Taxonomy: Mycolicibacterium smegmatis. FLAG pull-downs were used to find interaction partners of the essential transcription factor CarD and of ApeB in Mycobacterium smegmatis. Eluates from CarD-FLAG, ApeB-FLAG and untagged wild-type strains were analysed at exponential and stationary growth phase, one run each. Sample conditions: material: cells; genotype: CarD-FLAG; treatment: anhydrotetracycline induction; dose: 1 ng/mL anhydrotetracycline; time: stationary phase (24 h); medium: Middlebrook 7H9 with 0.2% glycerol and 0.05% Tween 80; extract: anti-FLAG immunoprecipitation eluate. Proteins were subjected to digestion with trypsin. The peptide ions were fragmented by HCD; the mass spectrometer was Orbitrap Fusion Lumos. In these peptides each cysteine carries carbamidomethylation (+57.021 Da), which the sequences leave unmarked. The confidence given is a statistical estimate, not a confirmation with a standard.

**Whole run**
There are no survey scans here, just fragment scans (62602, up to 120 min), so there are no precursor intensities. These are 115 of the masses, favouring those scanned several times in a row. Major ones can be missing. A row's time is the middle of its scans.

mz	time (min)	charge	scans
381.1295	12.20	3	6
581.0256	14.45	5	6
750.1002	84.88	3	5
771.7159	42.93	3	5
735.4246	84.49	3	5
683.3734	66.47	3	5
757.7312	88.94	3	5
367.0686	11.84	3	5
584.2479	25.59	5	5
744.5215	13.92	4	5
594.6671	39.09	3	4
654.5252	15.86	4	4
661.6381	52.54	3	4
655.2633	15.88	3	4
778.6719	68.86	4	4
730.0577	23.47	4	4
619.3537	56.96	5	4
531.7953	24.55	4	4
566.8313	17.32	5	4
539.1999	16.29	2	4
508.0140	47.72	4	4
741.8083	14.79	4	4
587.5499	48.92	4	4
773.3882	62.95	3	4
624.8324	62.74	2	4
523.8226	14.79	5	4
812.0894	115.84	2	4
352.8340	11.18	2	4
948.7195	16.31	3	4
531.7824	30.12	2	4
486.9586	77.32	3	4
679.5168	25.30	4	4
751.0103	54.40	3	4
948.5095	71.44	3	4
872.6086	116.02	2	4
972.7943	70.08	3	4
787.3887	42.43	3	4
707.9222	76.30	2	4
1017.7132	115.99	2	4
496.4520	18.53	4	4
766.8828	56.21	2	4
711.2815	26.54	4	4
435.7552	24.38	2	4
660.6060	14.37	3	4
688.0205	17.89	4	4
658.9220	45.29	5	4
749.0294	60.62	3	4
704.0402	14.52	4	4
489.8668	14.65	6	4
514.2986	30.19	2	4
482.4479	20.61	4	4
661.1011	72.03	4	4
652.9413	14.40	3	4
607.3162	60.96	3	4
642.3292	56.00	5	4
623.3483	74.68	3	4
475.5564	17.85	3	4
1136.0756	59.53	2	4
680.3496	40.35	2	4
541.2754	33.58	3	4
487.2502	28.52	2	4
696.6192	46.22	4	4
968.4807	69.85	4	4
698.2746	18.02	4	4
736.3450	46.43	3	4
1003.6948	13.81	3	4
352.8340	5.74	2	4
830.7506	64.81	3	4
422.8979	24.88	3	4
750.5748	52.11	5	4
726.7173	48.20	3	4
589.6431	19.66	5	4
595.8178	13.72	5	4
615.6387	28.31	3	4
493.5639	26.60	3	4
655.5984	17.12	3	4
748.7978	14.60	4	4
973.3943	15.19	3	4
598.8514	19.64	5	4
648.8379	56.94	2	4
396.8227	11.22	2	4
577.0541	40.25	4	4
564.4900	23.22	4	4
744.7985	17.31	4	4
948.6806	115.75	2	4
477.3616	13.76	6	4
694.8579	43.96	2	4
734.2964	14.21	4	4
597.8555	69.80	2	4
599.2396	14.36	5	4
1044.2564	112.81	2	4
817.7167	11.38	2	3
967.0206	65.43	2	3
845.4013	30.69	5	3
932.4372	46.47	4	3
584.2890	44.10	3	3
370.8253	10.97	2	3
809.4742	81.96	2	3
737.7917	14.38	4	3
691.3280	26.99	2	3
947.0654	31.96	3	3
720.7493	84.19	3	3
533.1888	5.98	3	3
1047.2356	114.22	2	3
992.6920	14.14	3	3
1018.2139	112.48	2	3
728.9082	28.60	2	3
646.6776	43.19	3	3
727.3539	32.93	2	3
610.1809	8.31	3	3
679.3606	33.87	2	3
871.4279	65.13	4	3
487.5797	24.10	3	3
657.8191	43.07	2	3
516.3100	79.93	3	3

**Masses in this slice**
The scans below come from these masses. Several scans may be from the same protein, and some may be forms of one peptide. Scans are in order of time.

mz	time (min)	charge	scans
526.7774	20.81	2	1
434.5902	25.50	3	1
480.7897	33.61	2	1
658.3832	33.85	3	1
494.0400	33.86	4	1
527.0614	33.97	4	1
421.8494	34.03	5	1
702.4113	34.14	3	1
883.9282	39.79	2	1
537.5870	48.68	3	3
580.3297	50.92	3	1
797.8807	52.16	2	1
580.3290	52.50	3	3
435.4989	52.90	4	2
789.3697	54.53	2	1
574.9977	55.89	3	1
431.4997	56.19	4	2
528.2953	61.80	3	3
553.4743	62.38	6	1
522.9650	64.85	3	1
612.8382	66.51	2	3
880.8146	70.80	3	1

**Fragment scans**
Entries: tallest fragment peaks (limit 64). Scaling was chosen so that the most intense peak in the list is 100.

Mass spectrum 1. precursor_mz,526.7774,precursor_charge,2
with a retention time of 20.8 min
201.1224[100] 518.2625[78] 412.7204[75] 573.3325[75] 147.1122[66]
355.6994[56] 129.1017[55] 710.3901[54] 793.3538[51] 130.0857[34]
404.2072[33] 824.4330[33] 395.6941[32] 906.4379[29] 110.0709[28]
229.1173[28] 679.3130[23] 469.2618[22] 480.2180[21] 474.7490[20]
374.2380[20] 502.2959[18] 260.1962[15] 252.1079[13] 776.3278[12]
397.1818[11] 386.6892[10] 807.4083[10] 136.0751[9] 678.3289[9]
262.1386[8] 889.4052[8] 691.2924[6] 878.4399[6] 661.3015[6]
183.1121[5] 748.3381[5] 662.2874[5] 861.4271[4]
Peak identities: y1 +K (147.1122), y2 +I (260.1962), y3 +N (374.2380), y4 +Q (502.2959), y5 +A (573.3325), y6 +H (710.3901), y6²⁺ (355.6994), y7 +N (824.4330), y7²⁺ (412.7204), y8²⁺ +L (469.2618), b2 +DL (229.1173), b4 +NH (480.2180), b6 +AQ (679.3130), b7 +N (793.3538), b7²⁺ (397.1818), b8 +I (906.4379), y1-H2O (129.1017), y1-NH3 (130.0857), y7-NH3 (807.4083), y7-NH3²⁺ (404.2072), b6-H2O (661.3015), b6-NH3 (662.2874), b7-NH3 (776.3278), b8-NH3 (889.4052), a2 (201.1224), a8 (878.4399), precursor-NH3²⁺ (518.2625), int(NH) (252.1079), immonium H (110.0709)
Peptide call: DLNHAQNIK
Reliability: near certain
Source protein: DNA-directed RNA polymerase subunit beta' (rpoC, A0QS66)

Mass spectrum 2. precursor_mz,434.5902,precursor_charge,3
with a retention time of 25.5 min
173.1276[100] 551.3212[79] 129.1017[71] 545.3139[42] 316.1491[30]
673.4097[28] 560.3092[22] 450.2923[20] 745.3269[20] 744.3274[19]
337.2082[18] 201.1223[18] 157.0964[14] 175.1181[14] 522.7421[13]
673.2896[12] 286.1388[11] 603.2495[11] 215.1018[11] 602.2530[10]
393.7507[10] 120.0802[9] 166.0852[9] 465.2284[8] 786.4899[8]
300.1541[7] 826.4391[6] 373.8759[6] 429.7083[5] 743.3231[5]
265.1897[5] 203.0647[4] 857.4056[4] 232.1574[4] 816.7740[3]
Peak identities: y1 +R (175.1181), y5 (545.3139), y6 +K (673.4097), y6²⁺ (337.2082), y7 +L (786.4899), y7²⁺ (393.7507), y8²⁺ +L (450.2923), y10²⁺ +SD (551.3212), b2 +SL (201.1223), a2 (173.1276), int(SD) (203.0647), int(LSD) (316.1491)
Peptide call: SLSDLLKGKQGR
Reliability: near certain
Source protein: DNA-directed RNA polymerase subunit beta' (rpoC, A0QS66)

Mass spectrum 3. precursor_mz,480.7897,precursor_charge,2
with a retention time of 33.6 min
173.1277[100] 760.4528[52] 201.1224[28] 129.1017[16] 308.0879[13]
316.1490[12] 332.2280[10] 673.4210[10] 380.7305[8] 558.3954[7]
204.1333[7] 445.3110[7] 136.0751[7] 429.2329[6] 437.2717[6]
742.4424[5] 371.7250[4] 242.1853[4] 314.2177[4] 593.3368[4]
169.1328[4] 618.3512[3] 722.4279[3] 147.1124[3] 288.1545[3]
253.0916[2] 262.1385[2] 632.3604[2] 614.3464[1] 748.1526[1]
Relative to scan 2, this peptide measures about 341.18 Da lighter. Recurring here: that scan's b2. Moved by the same mass, divided by the ion's charge: scan 2's y5 to 204.1333 (y2 here), y6 to 332.2280 (y3 here), y7 to 445.3110 (y4 here), y10²⁺ to 380.7305 (y7²⁺ here).
Peak identities: y1 +K (147.1124), y2 +G (204.1333), y3 +K (332.2280), y4 +L (445.3110), y5 +L (558.3954), y6 +D (673.4210), y7 +S (760.4528), y7²⁺ (380.7305), y8²⁺ +L (437.2717), b2 +SL (201.1224), b3 +S (288.1545), y1-H2O (129.1017), y3-H2O (314.2177), y7-H2O (742.4424), y7-H2O²⁺ (371.7250), a2 (173.1277), int(LK) (242.1853), int(LSD) (316.1490), int(LSDL) (429.2329)
Peptide call: SLSDLLKGK
Reliability: near certain
Source protein: DNA-directed RNA polymerase subunit beta' (rpoC, A0QS66)

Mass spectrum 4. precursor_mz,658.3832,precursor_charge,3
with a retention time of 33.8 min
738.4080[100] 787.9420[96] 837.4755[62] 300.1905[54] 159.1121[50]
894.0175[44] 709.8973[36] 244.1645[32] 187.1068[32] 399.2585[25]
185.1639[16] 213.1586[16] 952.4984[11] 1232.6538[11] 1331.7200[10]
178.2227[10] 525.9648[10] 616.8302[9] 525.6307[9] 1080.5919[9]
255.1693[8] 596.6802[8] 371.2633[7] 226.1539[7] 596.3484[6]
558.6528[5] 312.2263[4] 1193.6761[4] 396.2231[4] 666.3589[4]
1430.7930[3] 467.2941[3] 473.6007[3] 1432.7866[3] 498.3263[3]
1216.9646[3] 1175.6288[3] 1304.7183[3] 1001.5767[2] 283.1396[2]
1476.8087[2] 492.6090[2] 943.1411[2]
Peak identities: y2 +PK (244.1645), y8 (952.4984), y9 +K (1080.5919), y10 +L (1193.6761), y12²⁺ +PQ (709.8973), y13²⁺ +G (738.4080), y14²⁺ +V (787.9420), y15²⁺ +V (837.4755), y15³⁺ (558.6528), y16²⁺ +I (894.0175), y16³⁺ (596.3484), b2 +SV (187.1068), b3 +I (300.1905), b4 +V (399.2585), b5 +V (498.3263), y2-H2O (226.1539), y11-NH3 (1304.7183), a2 (159.1121), a4 (371.2633), int(VI-CO) (185.1639), int(VI) (213.1586), int(GPQ) (283.1396), int(VIV) (312.2263), int(GPQL) (396.2231), int(PQLK) (467.2941), y16³⁺ isotope (596.6802)
Peptide call: SVIVVGPQLKLHQCGLPK
Reliability: near certain
Source protein: DNA-directed RNA polymerase subunit beta' (rpoC, A0QS66)

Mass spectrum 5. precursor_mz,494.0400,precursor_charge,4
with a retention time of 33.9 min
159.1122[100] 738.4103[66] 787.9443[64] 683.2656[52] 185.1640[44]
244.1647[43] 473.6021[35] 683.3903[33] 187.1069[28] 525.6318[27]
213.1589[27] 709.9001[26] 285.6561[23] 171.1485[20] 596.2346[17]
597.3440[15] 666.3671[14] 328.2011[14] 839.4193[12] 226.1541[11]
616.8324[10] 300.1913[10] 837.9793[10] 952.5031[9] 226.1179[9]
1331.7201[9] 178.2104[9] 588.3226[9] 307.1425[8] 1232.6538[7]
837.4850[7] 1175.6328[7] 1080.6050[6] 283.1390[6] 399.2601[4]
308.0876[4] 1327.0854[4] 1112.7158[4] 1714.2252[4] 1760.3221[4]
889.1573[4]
Same neutral mass as scan 4, at another charge and at about the same time. Shared peaks include that scan's b4, y2, y8, y9, y12²⁺, y13²⁺, y14²⁺ and y15²⁺.
Peak identities: y2 +PK (244.1647), y7 (839.4193), y8 +L (952.5031), y9 +K (1080.6050), y10²⁺ +L (597.3440), y12²⁺ +PQ (709.9001), y12³⁺ (473.6021), y13²⁺ +G (738.4103), y14²⁺ +V (787.9443), y14³⁺ (525.6318), y15²⁺ +V (837.4850), b2 +SV (187.1069), b3 +I (300.1913), b4 +V (399.2601), y2-H2O (226.1541), a2 (159.1122), int(VI-CO) (185.1640), int(VI) (213.1589), int(PQ) (226.1179), int(GPQ) (283.1390), y15²⁺ isotope (837.9793)
Peptide call: SVIVVGPQLKLHQCGLPK
Reliability: near certain
Source protein: DNA-directed RNA polymerase subunit beta' (rpoC, A0QS66)

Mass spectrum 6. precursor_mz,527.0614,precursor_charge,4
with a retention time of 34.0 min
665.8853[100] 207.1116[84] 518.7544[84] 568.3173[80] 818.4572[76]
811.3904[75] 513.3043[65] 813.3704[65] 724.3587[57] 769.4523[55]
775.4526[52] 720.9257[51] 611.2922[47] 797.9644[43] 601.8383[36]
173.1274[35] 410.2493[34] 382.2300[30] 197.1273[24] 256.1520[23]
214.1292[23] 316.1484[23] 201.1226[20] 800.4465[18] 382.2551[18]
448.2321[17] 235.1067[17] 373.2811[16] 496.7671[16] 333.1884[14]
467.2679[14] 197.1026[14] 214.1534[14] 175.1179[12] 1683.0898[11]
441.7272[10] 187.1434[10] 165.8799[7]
Peak identities: y3 +LLK (373.2811), y3²⁺ (187.1434), y7 (775.4526), y13²⁺ (720.9257), y14²⁺ +P (769.4523), y14³⁺ (513.3043), y15²⁺ +G (797.9644), b2 +GR (214.1292), b4 +PV (410.2493), b5²⁺ +T (256.1520), b6 +G (568.3173), b7²⁺ +P (333.1884), b10²⁺ +GNR (496.7671), b12²⁺ +PL (601.8383), b13²⁺ +K (665.8853), b2-NH3 (197.1026), b16-H2O²⁺ (800.4465), a4 (382.2551), int(VT-CO) (173.1274), int(PV) (197.1273), int(VT) (201.1226), int(LSD) (316.1484)
Peptide call: GRPVTGPGNRPLKSLSDLLK
Reliability: very likely
Source protein: DNA-directed RNA polymerase subunit beta' (rpoC, A0QS66)

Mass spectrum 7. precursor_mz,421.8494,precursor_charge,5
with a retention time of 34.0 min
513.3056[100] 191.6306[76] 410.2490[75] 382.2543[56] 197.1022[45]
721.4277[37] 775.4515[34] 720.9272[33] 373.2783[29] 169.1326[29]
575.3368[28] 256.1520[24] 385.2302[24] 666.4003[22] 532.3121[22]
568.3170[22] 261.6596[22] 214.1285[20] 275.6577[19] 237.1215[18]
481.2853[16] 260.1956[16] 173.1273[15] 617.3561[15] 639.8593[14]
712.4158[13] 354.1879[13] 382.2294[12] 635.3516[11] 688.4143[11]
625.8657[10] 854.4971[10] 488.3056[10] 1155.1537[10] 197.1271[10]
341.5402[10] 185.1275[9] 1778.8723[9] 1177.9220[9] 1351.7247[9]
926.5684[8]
Same neutral mass as scan 6, in a different charge state and at about the same time. Recurring here: that scan's b2, b4, b5²⁺, b6, y3, y7, y13²⁺ and y14³⁺.
Peak identities: y2 +LK (260.1956), y3 +L (373.2783), y4 +D (488.3056), y5 +S (575.3368), y6 +L (688.4143), y7 +S (775.4515), y13²⁺ (720.9272), y14³⁺ +P (513.3056), y15³⁺ +G (532.3121), b2 +GR (214.1285), b4 +PV (410.2490), b5²⁺ +T (256.1520), b6 +G (568.3170), y13-NH3²⁺ (712.4158), b2-NH3 (197.1022), b6-H2O²⁺ (275.6577), a4 (382.2543), int(PV-CO) (169.1326), int(PV) (197.1271), int(NRPL) (481.2853), y13²⁺ isotope (721.4277)
Peptide call: GRPVTGPGNRPLKSLSDLLK
Reliability: near certain
Source protein: DNA-directed RNA polymerase subunit beta' (rpoC, A0QS66)

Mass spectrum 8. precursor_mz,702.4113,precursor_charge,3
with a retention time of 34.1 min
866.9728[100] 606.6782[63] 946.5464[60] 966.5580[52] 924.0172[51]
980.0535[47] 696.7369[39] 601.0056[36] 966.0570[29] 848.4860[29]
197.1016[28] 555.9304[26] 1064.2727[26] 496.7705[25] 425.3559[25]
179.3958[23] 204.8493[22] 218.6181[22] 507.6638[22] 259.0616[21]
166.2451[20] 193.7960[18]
Peak identities: y16²⁺ (848.4860), y18²⁺ +PV (946.5464), b10²⁺ (496.7705), b17²⁺ (866.9728), b19²⁺ +LL (980.0535), b2-NH3 (197.1016), precursor-NH3³⁺ (696.7369)
Peptide call: GRPVTGPGNRPLKSLSDLLK
Reliability: very likely
Source protein: DNA-directed RNA polymerase subunit beta' (rpoC, A0QS66)

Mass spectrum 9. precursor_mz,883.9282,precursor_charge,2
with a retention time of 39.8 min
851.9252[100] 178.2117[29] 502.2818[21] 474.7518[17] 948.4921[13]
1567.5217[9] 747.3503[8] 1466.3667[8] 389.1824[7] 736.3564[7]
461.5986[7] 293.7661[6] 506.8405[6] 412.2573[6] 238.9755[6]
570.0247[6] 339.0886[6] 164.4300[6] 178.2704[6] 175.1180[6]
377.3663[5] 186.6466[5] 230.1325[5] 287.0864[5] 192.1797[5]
Peak identities: y1 +R (175.1180), y4 +NGR (502.2818), y8 (948.4921), y8²⁺ (474.7518), b3 +M[Oxidation]LQ (389.1824), y6-NH3 (747.3503), precursor-CH4SO²⁺ (851.9252)
Peptide call: M[Oxidation]LQESVDALFDNGRR
Reliability: very likely
Source protein: DNA-directed RNA polymerase subunit beta' (rpoC, A0QS66)

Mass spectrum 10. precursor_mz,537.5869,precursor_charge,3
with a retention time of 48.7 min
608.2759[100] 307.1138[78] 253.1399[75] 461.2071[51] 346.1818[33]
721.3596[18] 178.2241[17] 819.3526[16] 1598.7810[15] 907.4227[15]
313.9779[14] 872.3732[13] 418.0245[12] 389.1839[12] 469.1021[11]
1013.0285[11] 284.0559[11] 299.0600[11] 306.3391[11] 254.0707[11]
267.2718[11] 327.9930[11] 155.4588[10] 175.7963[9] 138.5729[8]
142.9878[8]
Peak identities: y3 +NGR (346.1818), y4 +D (461.2071), y5 +F (608.2759), y6 +L (721.3596), y8 +DA (907.4227), b3 +M[Oxidation]LQ (389.1839), b7 (819.3526), b8-H2O (872.3732)
Peptide call: M[Oxidation]LQESVDALFDNGR
Reliability: near certain
Source protein: DNA-directed RNA polymerase subunit beta' (rpoC, A0QS66)

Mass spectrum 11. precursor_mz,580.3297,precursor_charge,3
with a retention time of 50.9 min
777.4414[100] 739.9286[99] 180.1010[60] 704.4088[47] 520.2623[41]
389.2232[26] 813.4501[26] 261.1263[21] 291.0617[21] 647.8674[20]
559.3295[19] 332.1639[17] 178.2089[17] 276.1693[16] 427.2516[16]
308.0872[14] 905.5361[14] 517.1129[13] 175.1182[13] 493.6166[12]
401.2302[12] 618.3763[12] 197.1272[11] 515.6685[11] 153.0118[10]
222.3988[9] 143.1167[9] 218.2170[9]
Peak identities: y1 +R (175.1182), y6 (777.4414), y6²⁺ (389.2232), y7 +K (905.5361), y10²⁺ +ELF (647.8674), y11²⁺ +L (704.4088), y12²⁺ +A (739.9286), y13²⁺ +M[Oxidation] (813.4501), b2 +LM[Oxidation] (261.1263), b3 +A (332.1639), b2-CH4SO (197.1272), int(FK) (276.1693), int(ALEL) (427.2516)
Peptide call: LM[Oxidation]ALELFKPFVMKR
Reliability: near certain
Source protein: DNA-directed RNA polymerase subunit beta' (rpoC, A0QS66)

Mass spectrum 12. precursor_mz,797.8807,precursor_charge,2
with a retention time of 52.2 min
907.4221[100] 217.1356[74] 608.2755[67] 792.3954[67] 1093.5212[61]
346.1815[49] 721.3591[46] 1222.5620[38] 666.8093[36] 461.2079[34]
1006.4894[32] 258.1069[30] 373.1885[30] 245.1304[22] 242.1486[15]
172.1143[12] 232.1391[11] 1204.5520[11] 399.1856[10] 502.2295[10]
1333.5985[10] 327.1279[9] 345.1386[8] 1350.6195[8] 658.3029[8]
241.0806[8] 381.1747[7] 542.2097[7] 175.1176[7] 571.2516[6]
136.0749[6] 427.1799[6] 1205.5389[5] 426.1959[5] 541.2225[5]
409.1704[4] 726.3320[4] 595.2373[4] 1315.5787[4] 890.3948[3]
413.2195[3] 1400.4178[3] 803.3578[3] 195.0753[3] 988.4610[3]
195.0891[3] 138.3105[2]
Against scan 10, the neutral mass is about 15.99 Da lighter. Recurring here: scan 10's y3, y4, y5, y6 and y8. Shifted by that mass: scan 10's b3 to 373.1885, b7 to 803.3578.
Peak identities: y1 +R (175.1176), y2 +G (232.1391), y3 +N (346.1815), y4 +D (461.2079), y5 +F (608.2755), y6 +L (721.3591), y7 +A (792.3954), y8 +D (907.4221), y9 +V (1006.4894), y10 +S (1093.5212), y11 +E (1222.5620), y12 +Q (1350.6195), b2 +ML (245.1304), b3 +Q (373.1885), b4 +E (502.2295), b7 +SVD (803.3578), y8-NH3 (890.3948), y11-H2O (1204.5520), y11-NH3 (1205.5389), y12-NH3 (1333.5985), y12-H2O²⁺ (666.8093), b5-H2O (571.2516), a2 (217.1356), int(LQ) (242.1486), int(QE) (258.1069), int(QES-H2O) (327.1279), int(QES) (345.1386)
Peptide call: MLQESVDALFDNGR
Reliability: near certain
Source protein: DNA-directed RNA polymerase subunit beta' (rpoC, A0QS66)

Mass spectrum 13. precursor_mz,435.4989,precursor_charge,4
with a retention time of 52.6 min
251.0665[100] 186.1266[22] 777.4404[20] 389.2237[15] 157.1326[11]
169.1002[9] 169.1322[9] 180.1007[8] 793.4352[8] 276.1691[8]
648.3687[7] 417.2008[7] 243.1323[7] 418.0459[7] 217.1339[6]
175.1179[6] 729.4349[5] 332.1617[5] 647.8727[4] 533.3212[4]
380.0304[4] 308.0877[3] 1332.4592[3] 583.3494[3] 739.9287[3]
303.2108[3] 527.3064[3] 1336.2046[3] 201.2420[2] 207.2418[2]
Same neutral mass as scan 11, at another charge, but 2 min later. Recurring here: scan 11's b3, y1, y6, y6²⁺, y10²⁺ and y12²⁺.
Peak identities: y1 +R (175.1179), y2 +K (303.2108), y4 +VM (533.3212), y6 +PF (777.4404), y6²⁺ (389.2237), y9²⁺ +LFK (583.3494), y10²⁺ +E (647.8727), y12²⁺ +AL (739.9287), b3 +LM[Oxidation]A (332.1617)
Peptide call: LM[Oxidation]ALELFKPFVMKR
Reliability: near certain
Source protein: DNA-directed RNA polymerase subunit beta' (rpoC, A0QS66)

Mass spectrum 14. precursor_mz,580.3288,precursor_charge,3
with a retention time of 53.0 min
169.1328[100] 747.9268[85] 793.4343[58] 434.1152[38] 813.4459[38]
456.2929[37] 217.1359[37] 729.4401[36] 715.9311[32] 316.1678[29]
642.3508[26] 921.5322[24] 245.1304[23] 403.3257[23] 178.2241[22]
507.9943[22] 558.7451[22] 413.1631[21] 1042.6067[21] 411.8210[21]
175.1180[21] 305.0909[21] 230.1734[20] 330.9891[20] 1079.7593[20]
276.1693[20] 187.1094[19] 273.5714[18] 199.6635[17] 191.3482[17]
Peak identities: y1 +R (175.1180), y6 (793.4343), y7 +K (921.5322), y12²⁺ (747.9268), y13²⁺ +M (813.4459), b2 +LM (245.1304), b3 +A (316.1678), y6-CH4SO (729.4401), y12-CH4SO²⁺ (715.9311), a2 (217.1359)
Peptide call: LMALELFKPFVM[Oxidation]KR
Reliability: very likely
Source protein: DNA-directed RNA polymerase subunit beta' (rpoC, A0QS66)

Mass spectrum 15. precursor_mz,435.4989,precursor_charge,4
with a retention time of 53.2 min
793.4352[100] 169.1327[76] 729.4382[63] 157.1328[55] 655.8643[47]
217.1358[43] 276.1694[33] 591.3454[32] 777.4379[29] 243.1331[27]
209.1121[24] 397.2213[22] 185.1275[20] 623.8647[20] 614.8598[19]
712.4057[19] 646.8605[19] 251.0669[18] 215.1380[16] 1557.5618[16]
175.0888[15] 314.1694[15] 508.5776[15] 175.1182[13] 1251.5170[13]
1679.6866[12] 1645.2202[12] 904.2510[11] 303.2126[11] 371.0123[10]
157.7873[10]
Peak identities: y1 +R (175.1182), y2 +K (303.2126), y6 (793.4352), y6²⁺ (397.2213), y9²⁺ +LFK (591.3454), y10²⁺ +E (655.8643), y11²⁺ +L (712.4057), y6-CH4SO (729.4382), y10-CH4SO²⁺ (623.8647), y10-H2O²⁺ (646.8605), a2 (217.1358), int(ALE) (314.1694)
Peptide call: LMALELFKPFVM[Oxidation]KR
Reliability: very likely
Source protein: DNA-directed RNA polymerase subunit beta' (rpoC, A0QS66)

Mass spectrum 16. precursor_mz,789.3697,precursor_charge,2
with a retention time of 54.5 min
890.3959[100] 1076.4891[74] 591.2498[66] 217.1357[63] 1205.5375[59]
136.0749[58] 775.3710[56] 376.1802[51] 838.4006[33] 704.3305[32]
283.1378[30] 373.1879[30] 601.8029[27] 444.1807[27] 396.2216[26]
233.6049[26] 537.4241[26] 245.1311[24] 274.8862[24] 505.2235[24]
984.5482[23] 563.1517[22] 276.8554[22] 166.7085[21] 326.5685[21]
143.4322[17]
Compared with scan 12, the neutral mass is about 17.02 Da lighter. Shared peaks include that scan's b2 and b3. Shifted by that mass: that scan's y4 to 444.1807, y5 to 591.2498, y6 to 704.3305, y7 to 775.3710, y8 to 890.3959.
Peak identities: y4 (444.1807), y5 +F (591.2498), y6 +L (704.3305), y7 +A (775.3710), y8 +D (890.3959), y10 +SV (1076.4891), y11 +E (1205.5375), b2 +ML (245.1311), b3 +Q (373.1879), a2 (217.1357)
Peptide call: MLQESVDALFDN[Ammonia-loss]GR
Reliability: likely
Source protein: DNA-directed RNA polymerase subunit beta' (rpoC, A0QS66), if the peptide is right

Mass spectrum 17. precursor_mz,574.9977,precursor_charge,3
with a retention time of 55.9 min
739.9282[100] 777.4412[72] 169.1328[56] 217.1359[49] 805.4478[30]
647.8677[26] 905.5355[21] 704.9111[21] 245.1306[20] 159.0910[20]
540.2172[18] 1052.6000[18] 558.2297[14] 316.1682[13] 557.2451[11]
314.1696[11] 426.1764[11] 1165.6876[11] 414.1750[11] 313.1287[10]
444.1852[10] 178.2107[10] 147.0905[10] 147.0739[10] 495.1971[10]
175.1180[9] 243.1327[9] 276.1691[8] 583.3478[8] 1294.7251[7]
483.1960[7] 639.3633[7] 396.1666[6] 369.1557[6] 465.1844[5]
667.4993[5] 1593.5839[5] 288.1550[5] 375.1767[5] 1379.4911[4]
Against scan 14, the neutral mass is about 15.99 Da lighter. Shared peaks include that scan's b2, b3 and y1. Shifted by that mass, divided by the ion's charge: scan 14's y6 to 777.4412, y7 to 905.5355, y12²⁺ to 739.9282, y13²⁺ to 805.4478.
Peak identities: y1 +R (175.1180), y6 (777.4412), y7 +K (905.5355), y8 +F (1052.6000), y9 +L (1165.6876), y9²⁺ (583.3478), y10 +E (1294.7251), y10²⁺ (647.8677), y12²⁺ +AL (739.9282), y13²⁺ +M (805.4478), b2 +LM (245.1306), b3 +A (316.1682), a2 (217.1359), int(LE) (243.1327), int(FK) (276.1691), int(ALE) (314.1696)
Peptide call: LMALELFKPFVMKR
Reliability: near certain
Source protein: DNA-directed RNA polymerase subunit beta' (rpoC, A0QS66)

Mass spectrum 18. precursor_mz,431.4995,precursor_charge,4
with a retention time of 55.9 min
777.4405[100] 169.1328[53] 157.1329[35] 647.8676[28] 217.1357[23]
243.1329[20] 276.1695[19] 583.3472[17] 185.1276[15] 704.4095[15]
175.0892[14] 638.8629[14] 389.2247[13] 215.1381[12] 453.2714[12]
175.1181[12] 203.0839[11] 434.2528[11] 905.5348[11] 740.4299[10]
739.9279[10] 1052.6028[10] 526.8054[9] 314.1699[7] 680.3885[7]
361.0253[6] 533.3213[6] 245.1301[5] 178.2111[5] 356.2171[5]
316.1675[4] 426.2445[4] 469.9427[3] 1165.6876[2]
The same neutral mass as scan 17, at another charge and at about the same time. The peaks in common include that scan's y1, y6, y7, y8, y9, y9²⁺, y10²⁺ and y12²⁺.
Peak identities: y1 +R (175.1181), y3 +MK (434.2528), y4 +V (533.3213), y5 +F (680.3885), y6 +P (777.4405), y6²⁺ (389.2247), y7 +K (905.5348), y7²⁺ (453.2714), y8 +F (1052.6028), y8²⁺ (526.8054), y9 +L (1165.6876), y9²⁺ (583.3472), y10²⁺ +E (647.8676), y11²⁺ +L (704.4095), y11³⁺ (469.9427), y12²⁺ +A (739.9279), b2 +LM (245.1301), b3 +A (316.1675), y10-H2O²⁺ (638.8629), a2 (217.1357), int(AL-CO) (157.1329), int(MA-CO) (175.0892), int(AL) (185.1276), int(MA) (203.0839), int(LE-CO) (215.1381), int(LE) (243.1329), int(FK) (276.1695), int(ALE) (314.1699), int(LEL) (356.2171), y12²⁺ isotope (740.4299)
Peptide call: LMALELFKPFVMKR
Reliability: near certain
Source protein: DNA-directed RNA polymerase subunit beta' (rpoC, A0QS66)

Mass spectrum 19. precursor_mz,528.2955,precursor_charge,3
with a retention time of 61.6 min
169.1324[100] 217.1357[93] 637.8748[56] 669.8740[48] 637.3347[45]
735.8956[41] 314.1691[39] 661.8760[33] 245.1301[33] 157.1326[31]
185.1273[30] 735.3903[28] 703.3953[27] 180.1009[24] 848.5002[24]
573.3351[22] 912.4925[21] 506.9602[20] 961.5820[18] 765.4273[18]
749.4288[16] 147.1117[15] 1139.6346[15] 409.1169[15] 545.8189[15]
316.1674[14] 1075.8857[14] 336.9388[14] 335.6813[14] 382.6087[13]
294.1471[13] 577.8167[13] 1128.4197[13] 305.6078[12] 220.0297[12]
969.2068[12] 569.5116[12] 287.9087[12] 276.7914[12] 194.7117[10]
Relative to scan 14, this peptide measures about 156.10 Da lighter. The peaks in common include that scan's b2 and b3. Moved by the same mass, divided by the ion's charge: that scan's y6 to 637.3347 (y5 here), y7 to 765.4273 (y6 here), y12²⁺ to 669.8740 (y11²⁺ here), y13²⁺ to 735.3903 (y12²⁺ here).
Peak identities: y1 +K (147.1117), y2 +M[Oxidation] (294.1471), y5 +PFV (637.3347), y6 +K (765.4273), y7 +F (912.4925), y9²⁺ +EL (577.8167), y11²⁺ +AL (669.8740), y12²⁺ +M (735.3903), b2 +LM (245.1301), b3 +A (316.1674), y5-CH4SO (573.3351), y7-CH4SO (848.5002), y8-CH4SO (961.5820), y9-CH4SO²⁺ (545.8189), y11-CH4SO²⁺ (637.8748), y12-CH4SO²⁺ (703.3953), a2 (217.1357), precursor-CH4SO³⁺ (506.9602), int(ALE) (314.1691), y12²⁺ isotope (735.8956)
Peptide call: LMALELFKPFVM[Oxidation]K
Reliability: near certain
Source protein: DNA-directed RNA polymerase subunit beta' (rpoC, A0QS66)

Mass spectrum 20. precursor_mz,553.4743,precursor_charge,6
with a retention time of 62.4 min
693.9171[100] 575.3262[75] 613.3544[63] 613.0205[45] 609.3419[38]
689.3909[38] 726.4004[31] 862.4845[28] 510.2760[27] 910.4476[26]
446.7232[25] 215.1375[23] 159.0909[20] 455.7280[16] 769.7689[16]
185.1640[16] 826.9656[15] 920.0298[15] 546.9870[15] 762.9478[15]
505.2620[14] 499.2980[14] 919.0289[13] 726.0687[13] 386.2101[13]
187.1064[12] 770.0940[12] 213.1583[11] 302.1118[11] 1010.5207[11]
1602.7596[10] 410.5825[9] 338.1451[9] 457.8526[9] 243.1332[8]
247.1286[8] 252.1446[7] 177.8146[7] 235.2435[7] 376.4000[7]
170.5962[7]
Peak identities: y12²⁺ (693.9171), y14²⁺ +EH (826.9656), y15²⁺ +A (862.4845), y15³⁺ (575.3262), y16²⁺ +I (919.0289), y16³⁺ (613.0205), y20³⁺ (769.7689), b4 (510.2760), b5 +V (609.3419), b7 +WD (910.4476), b7²⁺ (455.7280), b8²⁺ +V (505.2620), b4-NH3²⁺ (247.1286), b7-H2O²⁺ (446.7232), int(VL-CO) (185.1640), int(VL) (213.1583), int(TL) (215.1375), int(LE) (243.1332), int(WD) (302.1118), int(AEH) (338.1451), immonium W (159.0909), y16³⁺ isotope (613.3544)
Peptide call: QRPQVWDVLEEVIAEHPVLLNRAPTLHR
Reliability: very likely
Source protein: DNA-directed RNA polymerase subunit beta' (rpoC, A0QS66)

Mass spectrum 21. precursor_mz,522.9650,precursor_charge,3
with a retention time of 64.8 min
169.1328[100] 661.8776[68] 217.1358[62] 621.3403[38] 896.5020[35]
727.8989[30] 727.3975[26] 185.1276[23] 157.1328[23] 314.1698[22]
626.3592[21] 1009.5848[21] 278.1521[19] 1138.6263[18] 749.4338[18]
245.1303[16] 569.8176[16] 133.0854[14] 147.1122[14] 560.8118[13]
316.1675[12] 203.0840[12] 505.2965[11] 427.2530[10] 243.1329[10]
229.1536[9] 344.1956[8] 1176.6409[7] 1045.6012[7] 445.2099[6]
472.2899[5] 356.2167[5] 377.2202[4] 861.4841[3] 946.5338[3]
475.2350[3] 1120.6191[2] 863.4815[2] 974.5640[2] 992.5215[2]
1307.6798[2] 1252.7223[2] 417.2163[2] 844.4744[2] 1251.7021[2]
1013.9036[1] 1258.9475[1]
Compared with scan 19, the neutral mass is about 15.99 Da lighter. The peaks in common include that scan's b2, b3 and y1. Moved by the same mass, divided by the ion's charge: that scan's y2 to 278.1521, y5 to 621.3403, y6 to 749.4338, y7 to 896.5020, y9²⁺ to 569.8176.
Peak identities: y1 +K (147.1122), y2 +M (278.1521), y3 +V (377.2202), y5 +PF (621.3403), y6 +K (749.4338), y7 +F (896.5020), y8 +L (1009.5848), y8²⁺ (505.2965), y9 +E (1138.6263), y9²⁺ (569.8176), y10 +L (1251.7021), y10²⁺ (626.3592), y11²⁺ +A (661.8776), y12²⁺ +M (727.3975), b2 +LM (245.1303), b3 +A (316.1675), b8 (946.5338), y9-H2O (1120.6191), y9-H2O²⁺ (560.8118), a2 (217.1358), int(AL-CO) (157.1328), int(AL) (185.1276), int(MA) (203.0840), int(LE) (243.1329), int(ALE) (314.1698), int(PFV) (344.1956), int(LEL) (356.2167), int(ALEL) (427.2530), int(MALE) (445.2099), int(KPFV) (472.2899), int(PFVM) (475.2350), y12²⁺ isotope (727.8989)
Peptide call: LMALELFKPFVMK
Reliability: near certain
Source protein: DNA-directed RNA polymerase subunit beta' (rpoC, A0QS66)

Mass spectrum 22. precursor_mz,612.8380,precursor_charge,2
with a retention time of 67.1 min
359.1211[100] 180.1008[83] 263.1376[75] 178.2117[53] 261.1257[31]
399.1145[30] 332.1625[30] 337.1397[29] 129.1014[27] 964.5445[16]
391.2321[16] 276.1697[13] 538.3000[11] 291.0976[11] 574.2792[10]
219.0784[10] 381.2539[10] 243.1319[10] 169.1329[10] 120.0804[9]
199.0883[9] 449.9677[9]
Against scan 11, the neutral mass is about 514.31 Da lighter. The peaks in common include scan 11's b2 and b3. Moved by the same mass: that scan's y6 to 263.1376 (y2 here), y7 to 391.2321 (y3 here).
Peak identities: y2 +PF (263.1376), y3 +K (391.2321), y4 +F (538.3000), y8 (964.5445), b2 +LM[Oxidation] (261.1257), b3 +A (332.1625), immonium F (120.0804)
Peptide call: LM[Oxidation]ALELFKPF
Reliability: near certain
Source protein: DNA-directed RNA polymerase subunit beta' (rpoC, A0QS66)

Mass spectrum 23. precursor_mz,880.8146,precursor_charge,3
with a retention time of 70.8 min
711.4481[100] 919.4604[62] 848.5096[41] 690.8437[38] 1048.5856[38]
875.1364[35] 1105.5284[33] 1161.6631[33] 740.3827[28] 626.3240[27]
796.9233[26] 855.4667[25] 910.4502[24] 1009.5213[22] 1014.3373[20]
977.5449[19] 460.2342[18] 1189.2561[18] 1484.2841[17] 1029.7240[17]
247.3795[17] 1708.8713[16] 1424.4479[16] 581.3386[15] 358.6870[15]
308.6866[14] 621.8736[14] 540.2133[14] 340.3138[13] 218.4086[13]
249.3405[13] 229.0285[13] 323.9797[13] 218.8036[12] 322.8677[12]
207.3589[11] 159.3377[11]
Peak identities: y6 (711.4481), y7 +H (848.5096), y8 +E (977.5449), y9 +A (1048.5856), y10 +I (1161.6631), y10²⁺ (581.3386), b7 (910.4502), b8 +V (1009.5213), b10²⁺ +LE (626.3240), b11²⁺ +E (690.8437), b12²⁺ +V (740.3827), b13²⁺ +I (796.9233), y11-H2O²⁺ (621.8736), precursor-NH3³⁺ (875.1364)
Peptide call: QRPQVWDVLEEVIAEHPVLLNR
Reliability: very likely
Source protein: DNA-directed RNA polymerase subunit beta' (rpoC, A0QS66)

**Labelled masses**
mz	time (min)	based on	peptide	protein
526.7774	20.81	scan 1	DLNHAQNIK	rpoC
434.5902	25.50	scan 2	SLSDLLKGKQGR	rpoC
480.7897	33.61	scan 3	SLSDLLKGK	rpoC
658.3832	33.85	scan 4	SVIVVGPQLKLHQCGLPK	rpoC
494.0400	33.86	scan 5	SVIVVGPQLKLHQCGLPK	rpoC
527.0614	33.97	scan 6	GRPVTGPGNRPLKSLSDLLK	rpoC
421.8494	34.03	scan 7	GRPVTGPGNRPLKSLSDLLK	rpoC
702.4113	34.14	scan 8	GRPVTGPGNRPLKSLSDLLK	rpoC
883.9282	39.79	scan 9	M[Oxidation]LQESVDALFDNGRR	rpoC
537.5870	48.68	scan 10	M[Oxidation]LQESVDALFDNGR	rpoC
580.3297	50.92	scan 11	LM[Oxidation]ALELFKPFVMKR	rpoC
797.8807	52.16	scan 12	MLQESVDALFDNGR	rpoC
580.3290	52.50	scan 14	LMALELFKPFVM[Oxidation]KR	rpoC
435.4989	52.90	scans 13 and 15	LM[Oxidation]ALELFKPFVMKR	rpoC
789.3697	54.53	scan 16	MLQESVDALFDN[Ammonia-loss]GR (uncertain)	rpoC, if the peptide is right
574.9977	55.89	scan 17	LMALELFKPFVMKR	rpoC
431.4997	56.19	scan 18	LMALELFKPFVMKR	rpoC
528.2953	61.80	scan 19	LMALELFKPFVM[Oxidation]K	rpoC
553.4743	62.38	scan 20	QRPQVWDVLEEVIAEHPVLLNRAPTLHR	rpoC
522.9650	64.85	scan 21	LMALELFKPFVMK	rpoC
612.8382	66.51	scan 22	LM[Oxidation]ALELFKPF	rpoC
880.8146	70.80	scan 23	QRPQVWDVLEEVIAEHPVLLNR	rpoC

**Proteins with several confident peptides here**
- Scans 1, 2, 3, 4, 5, 6, 7, 8, 9, 10, 11, 12, 13, 14, 15, 17, 18, 19, 20, 21, 22 and 23: 12 peptides of DNA-directed RNA polymerase subunit beta' (rpoC, A0QS66). These scans cover residues 373-412, 428-459, 462-470 and 479-506 of its 1317 residues. Scan 16 may belong here too.